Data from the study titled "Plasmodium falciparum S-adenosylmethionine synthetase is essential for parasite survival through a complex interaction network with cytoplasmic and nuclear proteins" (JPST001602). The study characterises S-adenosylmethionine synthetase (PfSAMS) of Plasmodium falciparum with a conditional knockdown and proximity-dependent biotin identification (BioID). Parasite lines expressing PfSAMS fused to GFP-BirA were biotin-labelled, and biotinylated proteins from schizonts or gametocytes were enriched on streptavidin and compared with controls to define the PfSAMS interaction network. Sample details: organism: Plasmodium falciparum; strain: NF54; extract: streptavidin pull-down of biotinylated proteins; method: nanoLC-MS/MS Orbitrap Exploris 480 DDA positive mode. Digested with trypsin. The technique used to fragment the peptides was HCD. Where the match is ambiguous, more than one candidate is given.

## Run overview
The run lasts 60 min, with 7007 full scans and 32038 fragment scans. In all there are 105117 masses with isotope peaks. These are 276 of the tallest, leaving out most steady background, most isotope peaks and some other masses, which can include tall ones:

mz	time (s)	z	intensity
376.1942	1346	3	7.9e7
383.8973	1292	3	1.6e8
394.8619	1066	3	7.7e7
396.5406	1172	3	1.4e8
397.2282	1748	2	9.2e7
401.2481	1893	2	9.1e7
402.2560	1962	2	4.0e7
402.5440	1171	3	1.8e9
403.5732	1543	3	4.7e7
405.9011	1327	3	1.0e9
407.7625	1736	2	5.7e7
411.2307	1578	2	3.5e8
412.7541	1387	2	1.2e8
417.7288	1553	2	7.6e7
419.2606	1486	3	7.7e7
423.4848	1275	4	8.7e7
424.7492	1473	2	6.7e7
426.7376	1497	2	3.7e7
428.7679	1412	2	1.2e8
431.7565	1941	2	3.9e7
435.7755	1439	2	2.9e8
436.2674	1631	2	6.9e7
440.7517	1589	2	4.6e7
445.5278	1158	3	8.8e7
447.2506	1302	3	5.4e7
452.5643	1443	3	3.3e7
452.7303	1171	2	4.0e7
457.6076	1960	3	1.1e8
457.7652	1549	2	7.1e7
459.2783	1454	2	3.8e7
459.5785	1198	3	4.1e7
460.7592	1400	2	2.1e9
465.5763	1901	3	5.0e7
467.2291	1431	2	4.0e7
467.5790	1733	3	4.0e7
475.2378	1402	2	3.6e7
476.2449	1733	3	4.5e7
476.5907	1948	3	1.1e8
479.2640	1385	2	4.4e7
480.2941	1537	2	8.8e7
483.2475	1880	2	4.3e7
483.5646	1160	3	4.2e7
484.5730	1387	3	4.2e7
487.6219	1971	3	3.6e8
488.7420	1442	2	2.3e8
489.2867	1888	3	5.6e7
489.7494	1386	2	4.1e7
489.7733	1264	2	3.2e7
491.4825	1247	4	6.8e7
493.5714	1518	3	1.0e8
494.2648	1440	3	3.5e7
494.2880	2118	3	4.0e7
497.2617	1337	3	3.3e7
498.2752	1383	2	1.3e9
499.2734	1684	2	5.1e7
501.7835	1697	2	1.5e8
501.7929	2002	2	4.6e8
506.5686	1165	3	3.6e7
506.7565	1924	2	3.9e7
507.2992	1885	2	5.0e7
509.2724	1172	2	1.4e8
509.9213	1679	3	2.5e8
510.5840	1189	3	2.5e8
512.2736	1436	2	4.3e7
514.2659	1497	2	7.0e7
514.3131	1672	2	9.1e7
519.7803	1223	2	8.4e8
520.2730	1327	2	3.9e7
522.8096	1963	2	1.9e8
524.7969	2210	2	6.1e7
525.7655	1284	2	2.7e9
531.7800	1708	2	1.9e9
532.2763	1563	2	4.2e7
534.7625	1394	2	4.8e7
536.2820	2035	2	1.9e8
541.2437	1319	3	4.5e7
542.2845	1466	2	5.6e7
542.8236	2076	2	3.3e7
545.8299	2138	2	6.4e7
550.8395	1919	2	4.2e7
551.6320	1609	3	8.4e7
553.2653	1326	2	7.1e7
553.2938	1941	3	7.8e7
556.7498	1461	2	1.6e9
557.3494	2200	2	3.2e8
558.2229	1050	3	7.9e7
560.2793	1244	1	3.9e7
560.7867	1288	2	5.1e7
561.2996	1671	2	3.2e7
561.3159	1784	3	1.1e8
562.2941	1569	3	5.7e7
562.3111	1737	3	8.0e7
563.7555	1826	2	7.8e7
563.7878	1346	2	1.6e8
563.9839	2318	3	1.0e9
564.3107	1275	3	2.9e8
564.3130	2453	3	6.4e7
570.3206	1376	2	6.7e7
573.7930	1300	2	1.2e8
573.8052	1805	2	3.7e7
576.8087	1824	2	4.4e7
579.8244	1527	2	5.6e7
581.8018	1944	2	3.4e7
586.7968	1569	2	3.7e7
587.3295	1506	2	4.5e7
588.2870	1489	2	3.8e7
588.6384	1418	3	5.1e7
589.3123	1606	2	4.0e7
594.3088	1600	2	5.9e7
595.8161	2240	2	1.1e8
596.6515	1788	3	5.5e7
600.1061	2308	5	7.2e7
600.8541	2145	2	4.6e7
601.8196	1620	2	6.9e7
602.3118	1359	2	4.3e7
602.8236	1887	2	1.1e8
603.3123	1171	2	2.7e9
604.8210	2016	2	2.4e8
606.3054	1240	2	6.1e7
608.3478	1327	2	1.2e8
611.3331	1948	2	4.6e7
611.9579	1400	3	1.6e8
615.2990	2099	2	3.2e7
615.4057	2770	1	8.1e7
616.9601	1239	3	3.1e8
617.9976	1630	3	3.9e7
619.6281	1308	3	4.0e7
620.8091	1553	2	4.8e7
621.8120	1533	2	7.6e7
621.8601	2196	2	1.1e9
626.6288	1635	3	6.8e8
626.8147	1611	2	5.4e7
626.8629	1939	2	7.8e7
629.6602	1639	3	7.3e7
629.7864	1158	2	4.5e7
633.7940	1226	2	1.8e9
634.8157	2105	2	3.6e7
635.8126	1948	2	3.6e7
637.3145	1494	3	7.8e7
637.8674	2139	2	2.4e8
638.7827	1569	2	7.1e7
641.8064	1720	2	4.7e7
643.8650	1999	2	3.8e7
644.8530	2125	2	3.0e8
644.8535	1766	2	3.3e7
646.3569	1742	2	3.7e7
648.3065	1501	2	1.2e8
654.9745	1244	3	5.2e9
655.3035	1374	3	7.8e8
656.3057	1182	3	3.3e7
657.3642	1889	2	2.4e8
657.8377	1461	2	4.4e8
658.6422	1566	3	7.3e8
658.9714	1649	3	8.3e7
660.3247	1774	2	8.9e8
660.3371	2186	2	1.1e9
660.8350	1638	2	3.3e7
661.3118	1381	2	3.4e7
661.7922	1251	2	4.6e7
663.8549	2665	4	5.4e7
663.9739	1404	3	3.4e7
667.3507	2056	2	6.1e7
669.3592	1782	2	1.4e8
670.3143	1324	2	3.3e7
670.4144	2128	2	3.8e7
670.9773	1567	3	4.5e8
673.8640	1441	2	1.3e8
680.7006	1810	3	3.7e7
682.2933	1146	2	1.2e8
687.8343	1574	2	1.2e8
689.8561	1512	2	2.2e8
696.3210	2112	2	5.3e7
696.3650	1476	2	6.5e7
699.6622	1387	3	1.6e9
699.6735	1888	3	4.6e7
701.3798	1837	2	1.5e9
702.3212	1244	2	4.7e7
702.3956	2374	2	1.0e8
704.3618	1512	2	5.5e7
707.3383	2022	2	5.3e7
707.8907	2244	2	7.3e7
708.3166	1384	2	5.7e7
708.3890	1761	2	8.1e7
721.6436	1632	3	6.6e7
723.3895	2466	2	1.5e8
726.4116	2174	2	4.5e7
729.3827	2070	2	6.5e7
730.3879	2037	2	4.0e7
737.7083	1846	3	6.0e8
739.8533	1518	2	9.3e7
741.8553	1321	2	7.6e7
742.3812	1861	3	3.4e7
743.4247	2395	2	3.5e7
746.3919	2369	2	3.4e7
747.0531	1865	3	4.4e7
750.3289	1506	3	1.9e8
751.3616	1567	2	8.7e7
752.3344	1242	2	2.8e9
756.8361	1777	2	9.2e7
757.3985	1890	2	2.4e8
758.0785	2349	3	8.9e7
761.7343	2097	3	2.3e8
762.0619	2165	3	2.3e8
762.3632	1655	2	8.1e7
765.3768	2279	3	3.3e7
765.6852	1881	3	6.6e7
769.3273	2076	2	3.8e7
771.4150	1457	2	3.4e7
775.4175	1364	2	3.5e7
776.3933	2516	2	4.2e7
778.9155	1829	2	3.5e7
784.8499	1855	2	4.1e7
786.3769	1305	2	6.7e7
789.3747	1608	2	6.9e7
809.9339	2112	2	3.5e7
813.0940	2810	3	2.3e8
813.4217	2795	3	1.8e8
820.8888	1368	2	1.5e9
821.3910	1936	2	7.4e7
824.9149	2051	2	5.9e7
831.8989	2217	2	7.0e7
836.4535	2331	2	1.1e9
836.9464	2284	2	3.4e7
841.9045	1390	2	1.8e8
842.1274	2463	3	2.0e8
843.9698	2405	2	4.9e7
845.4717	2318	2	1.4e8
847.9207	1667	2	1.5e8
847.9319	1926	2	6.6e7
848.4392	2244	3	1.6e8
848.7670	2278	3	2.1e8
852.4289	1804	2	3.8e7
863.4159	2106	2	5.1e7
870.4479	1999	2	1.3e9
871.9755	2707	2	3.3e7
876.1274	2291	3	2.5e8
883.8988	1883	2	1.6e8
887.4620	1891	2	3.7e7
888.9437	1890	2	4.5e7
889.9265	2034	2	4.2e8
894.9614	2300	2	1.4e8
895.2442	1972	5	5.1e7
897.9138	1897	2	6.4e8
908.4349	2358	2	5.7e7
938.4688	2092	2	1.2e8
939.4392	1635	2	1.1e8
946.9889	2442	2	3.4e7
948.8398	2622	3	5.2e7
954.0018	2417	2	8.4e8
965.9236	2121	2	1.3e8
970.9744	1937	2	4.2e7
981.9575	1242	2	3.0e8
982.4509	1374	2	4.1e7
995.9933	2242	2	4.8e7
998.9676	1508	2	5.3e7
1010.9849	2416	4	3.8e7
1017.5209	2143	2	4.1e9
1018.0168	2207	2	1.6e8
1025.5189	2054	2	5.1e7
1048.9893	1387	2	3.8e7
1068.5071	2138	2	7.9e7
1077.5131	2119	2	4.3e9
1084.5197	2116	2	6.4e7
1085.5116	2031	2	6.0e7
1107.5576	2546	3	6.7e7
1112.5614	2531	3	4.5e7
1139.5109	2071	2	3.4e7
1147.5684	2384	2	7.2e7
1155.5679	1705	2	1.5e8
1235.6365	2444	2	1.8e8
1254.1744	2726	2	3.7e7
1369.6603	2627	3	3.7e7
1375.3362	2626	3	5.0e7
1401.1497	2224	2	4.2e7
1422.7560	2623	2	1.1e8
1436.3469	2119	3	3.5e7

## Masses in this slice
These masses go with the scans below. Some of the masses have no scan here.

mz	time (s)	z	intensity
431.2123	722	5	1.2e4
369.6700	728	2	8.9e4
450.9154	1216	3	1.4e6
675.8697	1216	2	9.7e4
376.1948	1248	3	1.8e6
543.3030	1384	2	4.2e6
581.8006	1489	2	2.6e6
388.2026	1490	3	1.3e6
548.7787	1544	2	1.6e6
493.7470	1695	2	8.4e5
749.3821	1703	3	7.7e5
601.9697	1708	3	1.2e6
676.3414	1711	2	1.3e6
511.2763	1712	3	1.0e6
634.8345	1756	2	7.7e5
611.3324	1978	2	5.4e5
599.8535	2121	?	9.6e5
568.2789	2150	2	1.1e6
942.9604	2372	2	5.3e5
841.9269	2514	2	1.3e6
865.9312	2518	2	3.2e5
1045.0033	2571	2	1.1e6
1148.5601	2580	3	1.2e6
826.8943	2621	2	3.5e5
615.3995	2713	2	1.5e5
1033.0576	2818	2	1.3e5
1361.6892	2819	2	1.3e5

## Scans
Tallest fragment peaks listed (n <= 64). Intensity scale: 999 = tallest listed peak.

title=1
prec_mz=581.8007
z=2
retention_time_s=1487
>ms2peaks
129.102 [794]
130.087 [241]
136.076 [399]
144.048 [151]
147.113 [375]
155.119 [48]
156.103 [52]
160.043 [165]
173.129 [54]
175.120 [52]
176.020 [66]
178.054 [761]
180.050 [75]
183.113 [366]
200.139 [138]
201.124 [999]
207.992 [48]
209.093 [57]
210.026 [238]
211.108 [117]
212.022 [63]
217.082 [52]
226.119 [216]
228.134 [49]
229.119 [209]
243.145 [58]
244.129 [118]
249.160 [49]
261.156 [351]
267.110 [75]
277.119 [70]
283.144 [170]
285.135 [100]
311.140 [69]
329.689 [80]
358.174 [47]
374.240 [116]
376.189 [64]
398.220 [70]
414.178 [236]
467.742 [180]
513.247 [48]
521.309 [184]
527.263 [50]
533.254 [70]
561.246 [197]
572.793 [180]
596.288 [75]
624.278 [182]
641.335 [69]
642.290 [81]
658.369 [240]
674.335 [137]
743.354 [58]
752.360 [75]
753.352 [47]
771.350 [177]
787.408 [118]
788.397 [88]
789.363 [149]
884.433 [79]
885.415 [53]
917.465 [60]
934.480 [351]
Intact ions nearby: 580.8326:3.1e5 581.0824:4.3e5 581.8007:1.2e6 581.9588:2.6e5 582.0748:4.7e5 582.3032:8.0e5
Proposed peptides:
1. EVFEHFINK, 0.99
Interpreted peaks: [(147.113, "y1+ +K"), (261.156, "y2+ +N"), (374.240, "y3+ +I"), (521.309, "y4+ +F"), (658.369, "y5+ +H"), (329.689, "y5++"), (787.408, "y6+ +E"), (934.480, "y7+ +F"), (467.742, "y7++"), (229.119, "b2+ +EV"), (376.189, "b3+ +F"), (642.290, "b5+ +EH"), (789.363, "b6+ +F"), (129.102, "y1-H2O+"), (130.087, "y1-NH3+"), (243.145, "y2-H2O+"), (244.129, "y2-NH3+"), (211.108, "b2-H2O+"), (358.174, "b3-H2O+"), (624.278, "b5-H2O+"), (771.350, "b6-H2O+"), (884.433, "b7-H2O+"), (201.124, "a2+"), (572.793, "precursor-H2O++"), (200.139, "int. IN-CO"), (228.134, "int. IN"), (267.110, "int. EH"), (277.119, "int. FE"), (285.135, "int. HF"), (398.220, "int. HFI"), (414.178, "int. FEH"), (513.247, "int. VFEH"), (527.263, "int. EHFI"), (561.246, "int. FEHF")]

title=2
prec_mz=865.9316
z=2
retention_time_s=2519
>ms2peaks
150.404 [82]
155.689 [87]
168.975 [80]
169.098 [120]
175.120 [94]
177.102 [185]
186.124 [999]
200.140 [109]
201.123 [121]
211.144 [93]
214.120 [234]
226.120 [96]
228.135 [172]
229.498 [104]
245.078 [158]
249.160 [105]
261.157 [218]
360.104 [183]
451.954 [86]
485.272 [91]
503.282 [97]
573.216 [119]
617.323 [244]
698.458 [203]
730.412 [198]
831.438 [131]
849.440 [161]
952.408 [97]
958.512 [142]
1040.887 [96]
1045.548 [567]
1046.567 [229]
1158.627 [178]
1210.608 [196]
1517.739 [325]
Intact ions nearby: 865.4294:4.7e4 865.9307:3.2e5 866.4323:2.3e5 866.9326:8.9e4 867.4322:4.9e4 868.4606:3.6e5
Proposed peptides:
1. NVDDEISDILNEINK, 0.99
Interpreted peaks: [(261.157, "y2+ +NK"), (503.282, "y4+ +EI"), (617.323, "y5+ +N"), (730.412, "y6+ +L"), (958.512, "y8+ +DI"), (1045.548, "y9+ +S"), (1158.627, "y10+ +I"), (1517.739, "y13+ +DDE"), (214.120, "b2+ +NV"), (573.216, "b5+ +DDE"), (485.272, "y4-H2O+"), (186.124, "a2+"), (200.140, "int. LN-CO"), (201.123, "int. IS"), (228.135, "int. LN"), (245.078, "int. DE"), (360.104, "int. DDE")]

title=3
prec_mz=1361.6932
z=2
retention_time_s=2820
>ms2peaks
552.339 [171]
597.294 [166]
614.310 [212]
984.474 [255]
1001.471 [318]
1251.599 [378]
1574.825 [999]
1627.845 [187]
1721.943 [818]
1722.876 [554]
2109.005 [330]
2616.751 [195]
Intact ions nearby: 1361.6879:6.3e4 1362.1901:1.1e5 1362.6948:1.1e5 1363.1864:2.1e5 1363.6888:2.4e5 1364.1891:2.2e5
Proposed peptides:
1. SEIANVC[Carbamidomethyl]NIFPIIEVQYEIDLDK, 0.60
Interpreted peaks: [(1251.599, "y10+"), (1574.825, "y13+ +PII"), (614.310, "b6+"), (1001.471, "b9+ +C[Carbamidomethyl]NI"), (597.294, "b6-NH3+"), (552.339, "int. PIIEV")]

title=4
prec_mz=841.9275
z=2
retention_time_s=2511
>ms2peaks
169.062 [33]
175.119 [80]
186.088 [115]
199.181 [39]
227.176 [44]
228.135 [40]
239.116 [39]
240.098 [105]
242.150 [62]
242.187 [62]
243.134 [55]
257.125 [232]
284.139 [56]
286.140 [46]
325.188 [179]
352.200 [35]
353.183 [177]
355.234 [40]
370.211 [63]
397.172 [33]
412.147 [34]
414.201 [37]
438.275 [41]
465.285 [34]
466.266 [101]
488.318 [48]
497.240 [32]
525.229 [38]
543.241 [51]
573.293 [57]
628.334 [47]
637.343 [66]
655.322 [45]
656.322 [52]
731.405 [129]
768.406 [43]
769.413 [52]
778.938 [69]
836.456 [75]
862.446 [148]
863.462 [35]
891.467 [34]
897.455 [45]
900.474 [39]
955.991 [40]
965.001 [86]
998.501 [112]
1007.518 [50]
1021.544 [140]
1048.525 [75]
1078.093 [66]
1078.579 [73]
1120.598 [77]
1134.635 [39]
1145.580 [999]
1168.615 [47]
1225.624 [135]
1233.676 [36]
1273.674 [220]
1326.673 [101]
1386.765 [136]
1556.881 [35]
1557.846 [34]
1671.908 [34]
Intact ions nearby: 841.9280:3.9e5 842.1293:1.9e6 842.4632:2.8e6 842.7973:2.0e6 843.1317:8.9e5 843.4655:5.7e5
Proposed peptides:
1. GGIETGGITELFGEFR, 0.90
Interpreted peaks: [(175.119, "y1+ +R"), (655.322, "y5+"), (768.406, "y6+ +L"), (897.455, "y7+ +E"), (998.501, "y8+ +T"), (1168.615, "y10+ +GI"), (1225.624, "y11+ +G"), (1326.673, "y12+ +T"), (228.135, "b3+ +GGI"), (497.240, "b6-H2O+")]
Likely co-fragmented peptide: QGALLLEQDGIIKPWMGGEISLR/3 at m/z 842.13, with b2+ 186.088, b3+ 257.125, b4+ 370.211, y4+ 488.318, y7+ 731.405, y8+ 862.446, y9+ 1048.525, y10+ 1145.580, y11+ 1273.674, y12+ 1386.765

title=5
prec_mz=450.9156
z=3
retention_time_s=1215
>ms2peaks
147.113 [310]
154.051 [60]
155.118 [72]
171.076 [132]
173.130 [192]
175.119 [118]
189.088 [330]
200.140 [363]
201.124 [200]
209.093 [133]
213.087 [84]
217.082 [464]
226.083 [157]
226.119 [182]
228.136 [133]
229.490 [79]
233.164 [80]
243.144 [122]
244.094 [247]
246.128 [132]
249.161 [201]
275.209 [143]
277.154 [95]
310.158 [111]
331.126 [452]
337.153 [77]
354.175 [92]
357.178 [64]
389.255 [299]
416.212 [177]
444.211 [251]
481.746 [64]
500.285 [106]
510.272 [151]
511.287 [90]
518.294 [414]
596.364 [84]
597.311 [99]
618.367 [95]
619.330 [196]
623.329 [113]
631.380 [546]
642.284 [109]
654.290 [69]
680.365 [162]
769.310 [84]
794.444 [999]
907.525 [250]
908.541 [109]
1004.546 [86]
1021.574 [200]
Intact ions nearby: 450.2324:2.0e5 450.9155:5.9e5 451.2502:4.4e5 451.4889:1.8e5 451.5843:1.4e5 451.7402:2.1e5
Proposed peptides:
1. ISENIYIENKK, 0.99
Interpreted peaks: [(147.113, "y1+ +K"), (275.209, "y2+ +K"), (389.255, "y3+ +N"), (518.294, "y4+ +E"), (631.380, "y5+ +I"), (794.444, "y6+ +Y"), (907.525, "y7+ +I"), (1021.574, "y8+ +N"), (511.287, "y8++"), (619.330, "y10++ +SE"), (201.124, "b2+ +IS"), (444.211, "b4+ +EN"), (500.285, "y4-H2O+"), (1004.546, "y8-NH3+"), (173.130, "a2+"), (416.212, "a4+"), (189.088, "int. SE-CO"), (200.140, "int. NI-CO"), (217.082, "int. SE"), (226.083, "int. EN-H2O"), (228.136, "int. NI"), (244.094, "int. EN"), (249.161, "int. IY-CO"), (277.154, "int. IY"), (331.126, "int. SEN"), (357.178, "int. ENI")]

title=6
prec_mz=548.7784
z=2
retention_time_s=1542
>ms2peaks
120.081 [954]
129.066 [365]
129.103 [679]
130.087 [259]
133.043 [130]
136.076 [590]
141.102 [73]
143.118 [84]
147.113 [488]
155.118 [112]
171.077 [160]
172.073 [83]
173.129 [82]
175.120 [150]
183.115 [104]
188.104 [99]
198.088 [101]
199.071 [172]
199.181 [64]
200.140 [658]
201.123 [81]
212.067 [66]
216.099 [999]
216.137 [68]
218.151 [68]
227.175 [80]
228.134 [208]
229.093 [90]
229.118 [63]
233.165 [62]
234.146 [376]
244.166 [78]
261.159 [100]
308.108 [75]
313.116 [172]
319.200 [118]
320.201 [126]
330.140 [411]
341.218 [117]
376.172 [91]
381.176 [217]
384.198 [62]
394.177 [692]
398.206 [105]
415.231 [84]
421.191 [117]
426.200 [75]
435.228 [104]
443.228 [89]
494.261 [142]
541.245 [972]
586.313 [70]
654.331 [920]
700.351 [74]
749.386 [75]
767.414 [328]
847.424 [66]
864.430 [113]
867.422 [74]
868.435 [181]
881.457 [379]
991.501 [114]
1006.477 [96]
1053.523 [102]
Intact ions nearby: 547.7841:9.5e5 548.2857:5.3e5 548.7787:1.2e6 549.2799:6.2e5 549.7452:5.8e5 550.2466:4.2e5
Proposed peptides:
1. TNNLLFC[Carbamidomethyl]SK, 0.99
Interpreted peaks: [(147.113, "y1+ +K"), (234.146, "y2+ +S"), (394.177, "y3+ +C[Carbamidomethyl]"), (541.245, "y4+ +F"), (654.331, "y5+ +L"), (767.414, "y6+ +L"), (881.457, "y7+ +N"), (216.099, "b2+ +TN"), (330.140, "b3+ +N"), (443.228, "b4+ +L"), (129.103, "y1-H2O+"), (130.087, "y1-NH3+"), (216.137, "y2-H2O+"), (864.430, "y7-NH3+"), (198.088, "b2-H2O+"), (199.071, "b2-NH3+"), (313.116, "b3-NH3+"), (426.200, "b4-NH3+"), (188.104, "a2+"), (415.231, "a4+"), (199.181, "int. LL-CO"), (200.140, "int. NL-CO"), (227.175, "int. LL"), (228.134, "int. NL"), (229.093, "int. NN"), (233.165, "int. LF-CO"), (261.159, "int. LF"), (308.108, "int. FC[Carbamidomethyl]"), (341.218, "int. NLL"), (421.191, "int. LFC[Carbamidomethyl]"), (120.081, "imm(F)"), (133.043, "imm(C(cam))")]

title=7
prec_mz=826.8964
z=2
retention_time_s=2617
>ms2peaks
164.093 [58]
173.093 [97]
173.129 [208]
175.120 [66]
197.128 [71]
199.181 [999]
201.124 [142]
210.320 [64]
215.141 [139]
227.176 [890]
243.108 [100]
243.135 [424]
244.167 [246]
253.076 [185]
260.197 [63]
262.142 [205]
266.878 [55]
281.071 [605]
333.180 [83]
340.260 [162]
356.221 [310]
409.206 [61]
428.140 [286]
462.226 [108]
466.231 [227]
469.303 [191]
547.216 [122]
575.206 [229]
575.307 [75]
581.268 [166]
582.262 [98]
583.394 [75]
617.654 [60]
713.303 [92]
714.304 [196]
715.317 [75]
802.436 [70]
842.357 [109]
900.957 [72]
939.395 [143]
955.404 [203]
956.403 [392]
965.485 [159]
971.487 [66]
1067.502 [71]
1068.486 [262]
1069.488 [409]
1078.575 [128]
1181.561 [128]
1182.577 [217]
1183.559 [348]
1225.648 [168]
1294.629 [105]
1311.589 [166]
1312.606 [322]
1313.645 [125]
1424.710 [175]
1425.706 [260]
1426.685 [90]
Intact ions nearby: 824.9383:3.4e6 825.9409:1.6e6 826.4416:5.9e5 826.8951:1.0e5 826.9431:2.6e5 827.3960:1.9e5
Proposed peptides:
1. C[Pyro-carbamidomethyl]HFFIYNILEGEK, 0.75
Interpreted peaks: [(333.180, "y3+ +GEK"), (462.226, "y4+ +E"), (575.307, "y5+ +L"), (802.436, "y7+ +NI"), (965.485, "y8+ +Y"), (1078.575, "y9+ +I"), (1225.648, "y10+ +F"), (281.071, "b2+ +C[Pyro-carbamidomethyl]H"), (428.140, "b3+ +F"), (575.206, "b4+ +F"), (253.076, "a2+"), (547.216, "a4+")]

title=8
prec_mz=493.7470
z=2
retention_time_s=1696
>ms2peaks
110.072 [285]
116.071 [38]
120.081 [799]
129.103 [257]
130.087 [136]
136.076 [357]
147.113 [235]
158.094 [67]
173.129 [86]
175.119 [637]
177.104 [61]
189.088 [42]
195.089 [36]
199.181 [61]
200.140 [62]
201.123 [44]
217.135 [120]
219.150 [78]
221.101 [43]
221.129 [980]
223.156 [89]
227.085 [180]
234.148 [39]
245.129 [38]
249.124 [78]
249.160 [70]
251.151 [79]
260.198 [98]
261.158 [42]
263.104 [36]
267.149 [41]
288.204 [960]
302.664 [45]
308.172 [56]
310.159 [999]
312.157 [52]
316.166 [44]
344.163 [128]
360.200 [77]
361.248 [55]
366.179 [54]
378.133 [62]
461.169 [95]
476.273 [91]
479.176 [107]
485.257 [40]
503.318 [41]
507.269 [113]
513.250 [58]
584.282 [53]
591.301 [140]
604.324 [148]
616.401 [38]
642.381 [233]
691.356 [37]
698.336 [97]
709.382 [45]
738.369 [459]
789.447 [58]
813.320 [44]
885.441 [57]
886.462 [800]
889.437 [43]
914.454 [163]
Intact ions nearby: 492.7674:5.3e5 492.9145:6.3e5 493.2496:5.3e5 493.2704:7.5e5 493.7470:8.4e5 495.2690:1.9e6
Proposed peptides:
1. TFFDDTIK, 0.99
Interpreted peaks: [(147.113, "y1+ +K"), (260.198, "y2+ +I"), (361.248, "y3+ +T"), (476.273, "y4+ +D"), (591.301, "y5+ +D"), (738.369, "y6+ +F"), (885.441, "y7+ +F"), (249.124, "b2+ +TF"), (129.103, "y1-H2O+"), (130.087, "y1-NH3+"), (221.129, "a2+"), (378.133, "int. FDD"), (479.176, "int. FDDT"), (120.081, "imm(F)")]

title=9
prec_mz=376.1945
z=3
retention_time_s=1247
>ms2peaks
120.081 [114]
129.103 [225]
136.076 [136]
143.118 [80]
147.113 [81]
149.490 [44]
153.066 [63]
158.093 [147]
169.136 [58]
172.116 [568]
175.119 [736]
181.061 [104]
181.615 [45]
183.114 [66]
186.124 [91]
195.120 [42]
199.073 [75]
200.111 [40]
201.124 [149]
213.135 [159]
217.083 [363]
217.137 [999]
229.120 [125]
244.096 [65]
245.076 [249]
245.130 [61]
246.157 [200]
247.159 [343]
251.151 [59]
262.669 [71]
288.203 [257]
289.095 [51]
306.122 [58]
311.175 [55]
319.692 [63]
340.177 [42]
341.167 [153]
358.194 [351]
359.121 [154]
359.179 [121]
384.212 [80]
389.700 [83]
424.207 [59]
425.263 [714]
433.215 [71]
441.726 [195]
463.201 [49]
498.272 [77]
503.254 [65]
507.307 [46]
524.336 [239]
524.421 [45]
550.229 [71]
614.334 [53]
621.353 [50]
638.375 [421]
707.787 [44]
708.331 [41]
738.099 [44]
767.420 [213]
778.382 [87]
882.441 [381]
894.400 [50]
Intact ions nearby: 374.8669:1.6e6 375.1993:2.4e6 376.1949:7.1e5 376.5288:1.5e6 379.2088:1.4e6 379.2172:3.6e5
Proposed peptides:
1. MIDENVHLR, 0.99
Interpreted peaks: [(175.119, "y1+ +R"), (288.203, "y2+ +L"), (425.263, "y3+ +H"), (213.135, "y3++"), (524.336, "y4+ +V"), (262.669, "y4++"), (638.375, "y5+ +N"), (319.692, "y5++"), (767.420, "y6+ +E"), (384.212, "y6++"), (882.441, "y7+ +D"), (441.726, "y7++"), (498.272, "y8++ +I"), (245.130, "b2+ +MI"), (158.093, "y1-NH3+"), (507.307, "y4-NH3+"), (621.353, "y5-NH3+"), (311.175, "y5-NH3++"), (433.215, "y7-NH3++"), (217.137, "a2+"), (201.124, "int. ID-CO"), (217.083, "int. DE-CO"), (229.120, "int. ID"), (244.096, "int. EN"), (245.076, "int. DE"), (251.151, "int. HL"), (359.121, "int. DEN")]

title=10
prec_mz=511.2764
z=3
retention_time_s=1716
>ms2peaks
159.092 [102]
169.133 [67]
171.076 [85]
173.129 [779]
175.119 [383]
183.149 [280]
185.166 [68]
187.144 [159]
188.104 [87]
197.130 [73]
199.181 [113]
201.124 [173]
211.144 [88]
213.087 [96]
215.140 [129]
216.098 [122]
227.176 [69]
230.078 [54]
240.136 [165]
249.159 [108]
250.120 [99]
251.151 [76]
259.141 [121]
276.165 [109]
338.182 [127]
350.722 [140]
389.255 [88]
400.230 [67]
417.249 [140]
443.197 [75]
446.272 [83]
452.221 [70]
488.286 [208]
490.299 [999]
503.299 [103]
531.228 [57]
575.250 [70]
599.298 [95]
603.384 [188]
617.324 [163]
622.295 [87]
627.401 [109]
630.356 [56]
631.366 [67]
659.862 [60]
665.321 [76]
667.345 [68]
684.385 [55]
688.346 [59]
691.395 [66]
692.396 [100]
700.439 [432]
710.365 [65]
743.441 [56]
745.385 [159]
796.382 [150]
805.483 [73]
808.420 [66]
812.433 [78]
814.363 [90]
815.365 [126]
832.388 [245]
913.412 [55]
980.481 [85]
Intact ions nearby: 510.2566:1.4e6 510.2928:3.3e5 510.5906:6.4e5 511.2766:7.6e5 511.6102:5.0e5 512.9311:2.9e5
Proposed peptides:
1. EKPDFTNPITLTR, 0.98
Interpreted peaks: [(175.119, "y1+ +R"), (276.165, "y2+ +T"), (389.255, "y3+ +L"), (490.299, "y4+ +T"), (603.384, "y5+ +I"), (700.439, "y6+ +P"), (350.722, "y6++"), (832.388, "b7+"), (259.141, "y2-NH3+"), (240.136, "b2-H2O+"), (452.221, "b4-H2O+"), (815.365, "b7-NH3+"), (575.250, "int. PDFTN")]

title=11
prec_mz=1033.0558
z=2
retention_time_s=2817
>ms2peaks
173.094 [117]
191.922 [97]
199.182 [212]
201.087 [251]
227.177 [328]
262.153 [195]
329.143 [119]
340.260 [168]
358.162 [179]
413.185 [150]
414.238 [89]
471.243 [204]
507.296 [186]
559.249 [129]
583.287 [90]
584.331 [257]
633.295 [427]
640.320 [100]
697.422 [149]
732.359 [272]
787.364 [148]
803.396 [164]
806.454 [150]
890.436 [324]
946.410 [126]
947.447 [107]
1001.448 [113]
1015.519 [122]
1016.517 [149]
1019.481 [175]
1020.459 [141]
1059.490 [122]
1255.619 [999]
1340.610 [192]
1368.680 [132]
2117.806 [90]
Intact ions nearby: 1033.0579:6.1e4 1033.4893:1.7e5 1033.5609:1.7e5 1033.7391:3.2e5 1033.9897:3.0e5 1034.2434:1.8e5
Proposed peptides:
1. LILIDEIPVLNFC[Carbamidomethyl]YNTK, 0.90
Interpreted peaks: [(946.410, "y7+"), (1059.490, "y8+ +L"), (1255.619, "y10+ +PV"), (1368.680, "y11+ +I"), (227.177, "b2+ +LI"), (340.260, "b3+ +L"), (697.422, "b6+ +IDE"), (199.182, "a2+"), (358.162, "int. IDE"), (471.243, "int. LIDE")]

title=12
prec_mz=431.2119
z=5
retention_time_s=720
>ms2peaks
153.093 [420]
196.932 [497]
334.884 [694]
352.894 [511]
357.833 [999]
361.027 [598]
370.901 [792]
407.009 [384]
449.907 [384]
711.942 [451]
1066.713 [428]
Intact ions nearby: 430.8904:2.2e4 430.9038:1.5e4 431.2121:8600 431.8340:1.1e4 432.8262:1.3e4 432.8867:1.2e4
Proposed peptides: not identified

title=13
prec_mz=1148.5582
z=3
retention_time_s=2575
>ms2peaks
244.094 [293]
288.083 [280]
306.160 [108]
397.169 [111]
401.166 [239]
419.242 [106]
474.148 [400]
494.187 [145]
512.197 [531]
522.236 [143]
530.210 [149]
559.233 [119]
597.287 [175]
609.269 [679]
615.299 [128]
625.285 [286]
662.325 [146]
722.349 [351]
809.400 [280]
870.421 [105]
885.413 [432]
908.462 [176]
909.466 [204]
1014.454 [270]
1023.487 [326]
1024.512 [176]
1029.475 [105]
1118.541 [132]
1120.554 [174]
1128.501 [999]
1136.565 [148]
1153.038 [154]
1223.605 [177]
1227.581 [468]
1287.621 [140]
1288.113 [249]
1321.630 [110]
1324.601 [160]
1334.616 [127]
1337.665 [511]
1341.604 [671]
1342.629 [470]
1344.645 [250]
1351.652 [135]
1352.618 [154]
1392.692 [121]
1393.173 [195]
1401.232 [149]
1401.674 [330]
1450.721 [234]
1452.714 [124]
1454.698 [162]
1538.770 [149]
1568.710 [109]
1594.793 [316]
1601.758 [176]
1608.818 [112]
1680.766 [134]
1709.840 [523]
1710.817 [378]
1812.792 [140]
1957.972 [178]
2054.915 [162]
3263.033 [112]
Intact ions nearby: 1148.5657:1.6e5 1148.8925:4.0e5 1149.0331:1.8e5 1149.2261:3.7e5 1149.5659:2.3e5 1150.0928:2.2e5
Proposed peptides:
1. ELGDDIVQGLVHLNEDQNLNVNEYISTMDR, 0.98
Interpreted peaks: [(522.236, "y4+"), (609.269, "y5+ +S"), (722.349, "y6+ +I"), (885.413, "y7+ +Y"), (1014.454, "y8+ +E"), (1128.501, "y9+ +N"), (1227.581, "y10+ +V"), (1341.604, "y11+ +N"), (1454.698, "y12+ +L"), (2054.915, "y17+"), (1153.038, "y19++ +HL"), (1287.621, "y22++ +GLV"), (1351.652, "y23++ +Q"), (530.210, "b5+"), (870.421, "b8+ +IVQ"), (1324.601, "y11-NH3+"), (1342.629, "y23-H2O++"), (1392.692, "y24-NH3++"), (397.169, "b4-H2O+"), (512.197, "b5-H2O+"), (625.285, "b6-H2O+"), (1023.487, "b10-NH3+"), (1452.714, "b26-H2O++"), (288.083, "int. GDD"), (401.166, "int. LGDD"), (1288.113, "y22++ iso1")]
Likely co-fragmented peptide: NEDDIDGSINSLDVFNEIMR/2 at m/z 1148.53, with b2+ 244.094, y2+ 306.160, y3+ 419.242, b4+ 474.148, y6+ 809.400, y7+ 908.462, y10+ 1223.605, y14+ 1594.793

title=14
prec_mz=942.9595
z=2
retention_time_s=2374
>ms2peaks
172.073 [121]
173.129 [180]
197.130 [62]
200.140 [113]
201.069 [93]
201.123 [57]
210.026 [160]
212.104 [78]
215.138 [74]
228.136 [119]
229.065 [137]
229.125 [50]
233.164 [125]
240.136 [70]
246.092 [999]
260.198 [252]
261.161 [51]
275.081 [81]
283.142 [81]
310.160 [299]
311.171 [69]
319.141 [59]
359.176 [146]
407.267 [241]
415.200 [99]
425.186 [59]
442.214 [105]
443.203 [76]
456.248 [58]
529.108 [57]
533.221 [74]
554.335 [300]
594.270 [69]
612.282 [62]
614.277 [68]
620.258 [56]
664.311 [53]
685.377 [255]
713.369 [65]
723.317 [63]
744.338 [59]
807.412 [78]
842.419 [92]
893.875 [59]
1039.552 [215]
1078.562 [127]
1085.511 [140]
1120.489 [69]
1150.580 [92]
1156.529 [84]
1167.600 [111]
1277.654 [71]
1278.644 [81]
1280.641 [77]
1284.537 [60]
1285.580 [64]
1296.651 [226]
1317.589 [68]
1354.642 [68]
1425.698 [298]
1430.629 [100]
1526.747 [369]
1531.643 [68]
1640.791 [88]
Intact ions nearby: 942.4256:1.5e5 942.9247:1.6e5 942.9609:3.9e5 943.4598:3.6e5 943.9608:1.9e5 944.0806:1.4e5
Proposed peptides:
1. MNLTEEQK[Biotin]MFFLK, 0.90
Interpreted peaks: [(260.198, "y2+ +LK"), (407.267, "y3+ +F"), (554.335, "y4+ +F"), (685.377, "y5+ +M"), (1039.552, "y6+ +K[Biotin]"), (1167.600, "y7+ +Q"), (1296.651, "y8+ +E"), (1425.698, "y9+ +E"), (1526.747, "y10+ +T"), (246.092, "b2+ +MN"), (359.176, "b3+ +L"), (1150.580, "y7-NH3+"), (1278.644, "y8-H2O+"), (229.065, "b2-NH3+"), (442.214, "b4-H2O+"), (443.203, "b4-NH3+"), (197.130, "int. LT-H2O"), (200.140, "int. NL-CO"), (215.138, "int. LT"), (228.136, "int. NL"), (233.164, "int. FL-CO"), (261.161, "int. FL"), (594.270, "int. EQK[Biotin]-H2O"), (612.282, "int. EQK[Biotin]"), (614.277, "int. QK[Biotin]M")]

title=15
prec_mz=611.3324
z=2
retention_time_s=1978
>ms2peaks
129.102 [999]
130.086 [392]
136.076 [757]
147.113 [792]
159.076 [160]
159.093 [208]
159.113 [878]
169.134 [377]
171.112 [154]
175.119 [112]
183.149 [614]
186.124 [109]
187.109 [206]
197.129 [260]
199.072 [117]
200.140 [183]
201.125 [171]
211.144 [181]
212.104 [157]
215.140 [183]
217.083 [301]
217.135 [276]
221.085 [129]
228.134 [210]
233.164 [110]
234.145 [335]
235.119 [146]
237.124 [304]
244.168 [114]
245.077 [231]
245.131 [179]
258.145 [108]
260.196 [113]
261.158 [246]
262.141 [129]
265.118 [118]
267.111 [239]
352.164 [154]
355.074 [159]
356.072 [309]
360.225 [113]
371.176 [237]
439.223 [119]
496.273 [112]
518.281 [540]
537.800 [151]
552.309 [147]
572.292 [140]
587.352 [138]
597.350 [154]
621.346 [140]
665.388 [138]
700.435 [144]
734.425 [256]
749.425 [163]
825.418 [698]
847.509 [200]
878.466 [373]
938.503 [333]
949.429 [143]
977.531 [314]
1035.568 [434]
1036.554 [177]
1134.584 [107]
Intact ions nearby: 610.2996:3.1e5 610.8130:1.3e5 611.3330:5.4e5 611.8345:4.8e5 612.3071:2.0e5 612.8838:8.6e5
Proposed peptides:
1. SVPLC[Carbamidomethyl]ILYEK, 0.98
Interpreted peaks: [(147.113, "y1+ +K"), (439.223, "y3+ +YE"), (552.309, "y4+ +L"), (665.388, "y5+ +I"), (825.418, "y6+ +C[Carbamidomethyl]"), (938.503, "y7+ +L"), (1035.568, "y8+ +P"), (518.281, "y8++"), (187.109, "b2+ +SV"), (129.102, "y1-H2O+"), (130.086, "y1-NH3+"), (258.145, "y2-H2O+"), (159.113, "a2+"), (371.176, "int. PLC[Carbamidomethyl]"), (136.076, "imm(Y)")]

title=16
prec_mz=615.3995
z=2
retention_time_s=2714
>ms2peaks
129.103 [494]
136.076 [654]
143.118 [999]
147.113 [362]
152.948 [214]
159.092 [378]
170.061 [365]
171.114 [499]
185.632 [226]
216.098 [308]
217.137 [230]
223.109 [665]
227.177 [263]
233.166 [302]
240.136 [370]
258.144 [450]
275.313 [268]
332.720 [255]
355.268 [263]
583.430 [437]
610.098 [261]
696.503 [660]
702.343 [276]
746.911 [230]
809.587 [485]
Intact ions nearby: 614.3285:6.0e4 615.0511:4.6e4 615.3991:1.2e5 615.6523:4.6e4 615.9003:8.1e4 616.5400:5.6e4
Proposed peptides:
1. GLSYILPILLK, 0.95
Interpreted peaks: [(147.113, "y1+ +K"), (696.503, "y6+"), (809.587, "y7+ +I"), (171.114, "b2+ +GL"), (258.144, "b3+ +S"), (129.103, "y1-H2O+"), (355.268, "y3-H2O+"), (240.136, "b3-H2O+"), (143.118, "a2+"), (227.177, "int. IL"), (136.076, "imm(Y)")]

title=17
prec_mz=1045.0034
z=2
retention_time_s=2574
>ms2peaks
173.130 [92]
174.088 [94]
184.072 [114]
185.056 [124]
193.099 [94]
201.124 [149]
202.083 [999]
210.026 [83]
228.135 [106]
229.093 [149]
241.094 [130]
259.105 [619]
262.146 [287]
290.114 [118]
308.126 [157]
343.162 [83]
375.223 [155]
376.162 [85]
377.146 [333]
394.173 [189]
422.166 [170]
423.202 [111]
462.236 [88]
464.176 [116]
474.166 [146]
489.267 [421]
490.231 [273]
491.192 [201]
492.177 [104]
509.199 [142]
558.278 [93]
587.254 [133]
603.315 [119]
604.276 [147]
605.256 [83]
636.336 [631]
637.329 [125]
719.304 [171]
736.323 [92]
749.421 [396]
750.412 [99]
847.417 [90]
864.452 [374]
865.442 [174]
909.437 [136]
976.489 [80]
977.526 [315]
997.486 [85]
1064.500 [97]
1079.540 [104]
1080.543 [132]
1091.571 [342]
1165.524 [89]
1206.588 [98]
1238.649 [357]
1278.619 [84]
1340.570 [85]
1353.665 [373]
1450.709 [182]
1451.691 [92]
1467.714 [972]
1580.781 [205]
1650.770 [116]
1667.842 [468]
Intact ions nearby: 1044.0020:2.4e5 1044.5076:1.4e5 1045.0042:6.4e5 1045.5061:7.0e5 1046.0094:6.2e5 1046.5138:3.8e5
Proposed peptides:
1. NSGYSINDFNLDIFNIDK, 0.99
Interpreted peaks: [(375.223, "y3+ +IDK"), (489.267, "y4+ +N"), (636.336, "y5+ +F"), (749.421, "y6+ +I"), (864.452, "y7+ +D"), (977.526, "y8+ +L"), (1091.571, "y9+ +N"), (1238.649, "y10+ +F"), (1353.665, "y11+ +D"), (1467.714, "y12+ +N"), (1580.781, "y13+ +I"), (1667.842, "y14+ +S"), (202.083, "b2+ +NS"), (259.105, "b3+ +G"), (422.166, "b4+ +Y"), (509.199, "b5+ +S"), (736.323, "b7+ +IN"), (1340.570, "b12+"), (847.417, "y7-NH3+"), (1450.709, "y12-NH3+"), (1650.770, "y14-NH3+"), (184.072, "b2-H2O+"), (185.056, "b2-NH3+"), (241.094, "b3-H2O+"), (491.192, "b5-H2O+"), (492.177, "b5-NH3+"), (604.276, "b6-H2O+"), (605.256, "b6-NH3+"), (719.304, "b7-NH3+"), (174.088, "a2+"), (394.173, "a4+"), (173.130, "int. SI-CO"), (201.124, "int. SI"), (228.135, "int. IN"), (290.114, "int. SGY-H2O"), (308.126, "int. SGY"), (343.162, "int. IND"), (377.146, "int. NDF"), (490.231, "int. INDF")]

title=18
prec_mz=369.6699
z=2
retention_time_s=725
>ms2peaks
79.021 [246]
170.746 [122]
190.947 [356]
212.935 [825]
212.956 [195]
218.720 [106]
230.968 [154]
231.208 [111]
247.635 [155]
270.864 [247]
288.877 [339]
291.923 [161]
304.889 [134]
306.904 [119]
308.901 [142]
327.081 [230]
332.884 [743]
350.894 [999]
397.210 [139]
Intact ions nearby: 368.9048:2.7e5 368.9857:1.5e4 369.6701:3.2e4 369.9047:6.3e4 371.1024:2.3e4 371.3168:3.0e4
Proposed peptides: no reliable match

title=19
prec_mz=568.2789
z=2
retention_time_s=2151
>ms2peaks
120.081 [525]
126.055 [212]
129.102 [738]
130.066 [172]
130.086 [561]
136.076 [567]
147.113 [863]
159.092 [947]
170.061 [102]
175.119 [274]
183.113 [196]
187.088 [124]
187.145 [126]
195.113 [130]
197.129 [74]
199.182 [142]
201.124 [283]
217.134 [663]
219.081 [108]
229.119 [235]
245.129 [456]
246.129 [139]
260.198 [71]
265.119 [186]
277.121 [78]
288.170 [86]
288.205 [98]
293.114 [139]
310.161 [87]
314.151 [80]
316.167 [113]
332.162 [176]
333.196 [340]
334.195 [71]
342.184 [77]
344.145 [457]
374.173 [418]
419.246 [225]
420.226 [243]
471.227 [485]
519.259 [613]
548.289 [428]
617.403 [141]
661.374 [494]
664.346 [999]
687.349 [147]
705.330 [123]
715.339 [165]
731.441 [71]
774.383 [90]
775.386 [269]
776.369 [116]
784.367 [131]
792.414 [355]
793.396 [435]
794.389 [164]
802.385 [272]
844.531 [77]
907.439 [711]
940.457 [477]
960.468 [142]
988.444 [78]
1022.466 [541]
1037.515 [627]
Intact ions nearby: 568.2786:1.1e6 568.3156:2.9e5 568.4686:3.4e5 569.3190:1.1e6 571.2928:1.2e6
Proposed peptides:
1. LDDMLEMLR, 0.99
Interpreted peaks: [(175.119, "y1+ +R"), (288.205, "y2+ +L"), (419.246, "y3+ +M"), (548.289, "y4+ +E"), (661.374, "y5+ +L"), (792.414, "y6+ +M"), (907.439, "y7+ +D"), (1022.466, "y8+ +D"), (229.119, "b2+ +LD"), (344.145, "b3+ +D"), (775.386, "y6-NH3+"), (201.124, "a2+"), (374.173, "int. MLE")]

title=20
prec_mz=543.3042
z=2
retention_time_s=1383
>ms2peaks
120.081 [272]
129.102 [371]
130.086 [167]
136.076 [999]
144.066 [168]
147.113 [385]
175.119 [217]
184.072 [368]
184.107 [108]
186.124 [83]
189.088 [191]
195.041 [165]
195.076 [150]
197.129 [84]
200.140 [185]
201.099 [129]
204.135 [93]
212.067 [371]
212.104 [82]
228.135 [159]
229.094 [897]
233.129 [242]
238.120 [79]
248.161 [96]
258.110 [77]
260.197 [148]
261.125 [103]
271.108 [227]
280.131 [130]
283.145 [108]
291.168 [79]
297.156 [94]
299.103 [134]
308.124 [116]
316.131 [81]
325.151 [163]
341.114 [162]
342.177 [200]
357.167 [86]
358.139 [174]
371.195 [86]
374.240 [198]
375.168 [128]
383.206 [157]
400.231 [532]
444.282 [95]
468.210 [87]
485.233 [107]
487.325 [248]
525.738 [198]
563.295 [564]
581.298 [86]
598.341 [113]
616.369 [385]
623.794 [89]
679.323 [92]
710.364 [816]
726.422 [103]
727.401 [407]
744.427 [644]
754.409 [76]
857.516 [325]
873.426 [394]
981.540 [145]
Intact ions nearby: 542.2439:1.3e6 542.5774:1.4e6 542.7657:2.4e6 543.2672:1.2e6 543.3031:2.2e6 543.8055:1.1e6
Proposed peptides:
1. NNIQELNIK, 0.99
Interpreted peaks: [(147.113, "y1+ +K"), (260.197, "y2+ +I"), (374.240, "y3+ +N"), (487.325, "y4+ +L"), (616.369, "y5+ +E"), (744.427, "y6+ +Q"), (857.516, "y7+ +I"), (229.094, "b2+ +NN"), (342.177, "b3+ +I"), (129.102, "y1-H2O+"), (130.086, "y1-NH3+"), (726.422, "y6-H2O+"), (727.401, "y6-NH3+"), (212.067, "b2-NH3+"), (325.151, "b3-NH3+"), (201.099, "a2+"), (371.195, "int. IQE"), (485.233, "int. NIQE")]

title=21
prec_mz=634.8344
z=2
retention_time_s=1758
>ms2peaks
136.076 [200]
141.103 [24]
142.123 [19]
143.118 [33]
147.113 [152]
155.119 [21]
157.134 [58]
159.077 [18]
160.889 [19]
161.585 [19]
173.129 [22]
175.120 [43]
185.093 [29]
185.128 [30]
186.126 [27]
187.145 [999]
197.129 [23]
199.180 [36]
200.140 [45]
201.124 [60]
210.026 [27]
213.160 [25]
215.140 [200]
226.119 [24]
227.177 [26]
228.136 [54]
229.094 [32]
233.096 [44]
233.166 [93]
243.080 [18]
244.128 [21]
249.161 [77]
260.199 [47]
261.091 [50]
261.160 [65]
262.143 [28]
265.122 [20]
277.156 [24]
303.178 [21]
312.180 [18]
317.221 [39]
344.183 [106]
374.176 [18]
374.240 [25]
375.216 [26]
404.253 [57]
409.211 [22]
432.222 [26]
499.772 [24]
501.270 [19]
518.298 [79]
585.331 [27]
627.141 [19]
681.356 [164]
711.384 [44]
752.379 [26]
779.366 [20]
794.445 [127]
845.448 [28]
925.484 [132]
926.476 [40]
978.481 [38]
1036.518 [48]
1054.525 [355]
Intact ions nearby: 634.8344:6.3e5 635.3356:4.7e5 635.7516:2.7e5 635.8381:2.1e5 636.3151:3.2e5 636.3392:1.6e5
Proposed peptides:
1. TIEMLYNSGIK, 0.99
Interpreted peaks: [(147.113, "y1+ +K"), (260.199, "y2+ +I"), (317.221, "y3+ +G"), (404.253, "y4+ +S"), (518.298, "y5+ +N"), (681.356, "y6+ +Y"), (794.445, "y7+ +L"), (925.484, "y8+ +M"), (1054.525, "y9+ +E"), (215.140, "b2+ +TI"), (344.183, "b3+ +E"), (501.270, "y5-NH3+"), (1036.518, "y9-H2O+"), (197.129, "b2-H2O+"), (187.145, "a2+"), (233.096, "int. EM-CO"), (243.080, "int. EM-H2O"), (249.161, "int. LY-CO"), (261.091, "int. EM"), (277.156, "int. LY"), (374.176, "int. IEM"), (136.076, "imm(Y)")]

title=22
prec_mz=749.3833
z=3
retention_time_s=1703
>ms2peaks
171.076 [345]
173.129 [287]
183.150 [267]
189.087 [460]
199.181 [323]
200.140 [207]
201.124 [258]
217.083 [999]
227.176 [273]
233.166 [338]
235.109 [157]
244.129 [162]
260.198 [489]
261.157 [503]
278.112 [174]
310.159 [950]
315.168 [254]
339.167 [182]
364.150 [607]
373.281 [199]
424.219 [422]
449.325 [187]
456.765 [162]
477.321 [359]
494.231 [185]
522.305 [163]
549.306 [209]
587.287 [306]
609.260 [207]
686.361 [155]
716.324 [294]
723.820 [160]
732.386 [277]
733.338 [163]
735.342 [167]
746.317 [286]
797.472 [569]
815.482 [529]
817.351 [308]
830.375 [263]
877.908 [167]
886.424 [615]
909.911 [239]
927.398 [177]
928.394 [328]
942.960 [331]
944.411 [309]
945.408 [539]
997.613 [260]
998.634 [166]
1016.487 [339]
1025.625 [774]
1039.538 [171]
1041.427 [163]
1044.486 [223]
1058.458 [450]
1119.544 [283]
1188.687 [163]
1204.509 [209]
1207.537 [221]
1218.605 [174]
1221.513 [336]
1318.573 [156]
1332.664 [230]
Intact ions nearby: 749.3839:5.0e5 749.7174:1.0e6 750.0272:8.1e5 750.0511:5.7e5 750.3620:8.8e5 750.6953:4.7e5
Proposed peptides:
1. ILLHPGPSPLYNNNEYYNK, 0.99
Interpreted peaks: [(261.157, "y2+ +NK"), (424.219, "y3+ +Y"), (587.287, "y4+ +Y"), (716.324, "y5+ +E"), (830.375, "y6+ +N"), (944.411, "y7+ +N"), (1058.458, "y8+ +N"), (1221.513, "y9+ +Y"), (227.176, "b2+ +IL"), (477.321, "b4+ +LH"), (815.482, "b8+"), (456.765, "b9++ +P"), (1025.625, "b10+ +L"), (1188.687, "b11+ +Y"), (244.129, "y2-NH3+"), (927.398, "y7-NH3+"), (1041.427, "y8-NH3+"), (1204.509, "y9-NH3+"), (945.408, "y16-NH3++"), (797.472, "b8-H2O+"), (199.181, "a2+"), (449.325, "a4+"), (339.167, "int. PGPS"), (549.306, "int. PGPSPL")]
Likely co-fragmented peptide: TDFITNSHNVDEC[Carbamidomethyl]ENVILK/3 at m/z 750.03, with b2+ 217.083, y2+ 260.198, b3+ 364.150, y3+ 373.281, y9+ 1119.544, y10+ 1218.605

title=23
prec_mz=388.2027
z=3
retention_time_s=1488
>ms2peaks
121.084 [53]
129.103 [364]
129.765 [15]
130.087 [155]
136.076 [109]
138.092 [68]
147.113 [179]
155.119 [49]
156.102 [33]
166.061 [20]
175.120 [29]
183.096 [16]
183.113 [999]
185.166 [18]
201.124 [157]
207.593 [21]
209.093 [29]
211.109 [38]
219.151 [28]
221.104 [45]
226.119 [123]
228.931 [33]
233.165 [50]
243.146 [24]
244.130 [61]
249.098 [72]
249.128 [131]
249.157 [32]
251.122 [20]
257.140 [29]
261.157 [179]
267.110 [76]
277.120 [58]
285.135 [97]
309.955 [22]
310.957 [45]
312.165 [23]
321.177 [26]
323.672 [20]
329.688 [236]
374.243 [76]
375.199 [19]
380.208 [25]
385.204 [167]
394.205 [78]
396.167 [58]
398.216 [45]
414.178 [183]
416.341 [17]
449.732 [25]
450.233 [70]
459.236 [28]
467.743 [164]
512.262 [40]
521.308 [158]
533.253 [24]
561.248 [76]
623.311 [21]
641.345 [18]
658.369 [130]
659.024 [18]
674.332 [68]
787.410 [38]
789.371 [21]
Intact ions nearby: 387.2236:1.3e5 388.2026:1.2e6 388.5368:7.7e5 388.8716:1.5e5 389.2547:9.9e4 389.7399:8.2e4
The same neutral mass as scan 1, at another charge and at about the same time. Recurring here: that scan's y1+, y2+, y3+, y4+, y5+, y5++, y6+ and y7++.
Proposed peptides:
1. EVFEHFINK, 0.99
Interpreted peaks: [(147.113, "y1+ +K"), (261.157, "y2+ +N"), (374.243, "y3+ +I"), (521.308, "y4+ +F"), (658.369, "y5+ +H"), (329.688, "y5++"), (787.410, "y6+ +E"), (394.205, "y6++"), (467.743, "y7++ +F"), (312.165, "y7+++"), (129.103, "y1-H2O+"), (130.087, "y1-NH3+"), (243.146, "y2-H2O+"), (244.130, "y2-NH3+"), (641.345, "y5-NH3+"), (321.177, "y5-NH3++"), (385.204, "y6-H2O++"), (459.236, "y7-NH3++"), (211.109, "b2-H2O+"), (201.124, "a2+"), (396.167, "int. FEH-H2O"), (398.216, "int. HFI"), (414.178, "int. FEH"), (512.262, "int. HFIN"), (561.248, "int. FEHF")]

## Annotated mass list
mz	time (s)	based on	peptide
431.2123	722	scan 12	not assigned
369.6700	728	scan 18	not assigned
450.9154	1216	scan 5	ISENIYIENKK
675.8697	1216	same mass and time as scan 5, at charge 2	ISENIYIENKK
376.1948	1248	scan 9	MIDENVHLR
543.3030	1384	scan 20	NNIQELNIK
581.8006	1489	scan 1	EVFEHFINK
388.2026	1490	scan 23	EVFEHFINK
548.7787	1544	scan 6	TNNLLFC[Carbamidomethyl]SK
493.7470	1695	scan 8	TFFDDTIK
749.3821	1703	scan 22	ILLHPGPSPLYNNNEYYNK
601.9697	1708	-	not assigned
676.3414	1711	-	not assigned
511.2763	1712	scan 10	EKPDFTNPITLTR
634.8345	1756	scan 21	TIEMLYNSGIK
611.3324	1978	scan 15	SVPLC[Carbamidomethyl]ILYEK
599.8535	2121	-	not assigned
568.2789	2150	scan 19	LDDMLEMLR
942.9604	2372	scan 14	MNLTEEQK[Biotin]MFFLK
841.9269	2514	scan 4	GGIETGGITELFGEFR
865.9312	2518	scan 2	NVDDEISDILNEINK
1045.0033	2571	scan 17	NSGYSINDFNLDIFNIDK
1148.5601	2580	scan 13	ELGDDIVQGLVHLNEDQNLNVNEYISTMDR
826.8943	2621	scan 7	C[Pyro-carbamidomethyl]HFFIYNILEGEK (uncertain)
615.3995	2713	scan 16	GLSYILPILLK
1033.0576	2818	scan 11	LILIDEIPVLNFC[Carbamidomethyl]YNTK
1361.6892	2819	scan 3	SEIANVC[Carbamidomethyl]NIFPIIEVQYEIDLDK (uncertain)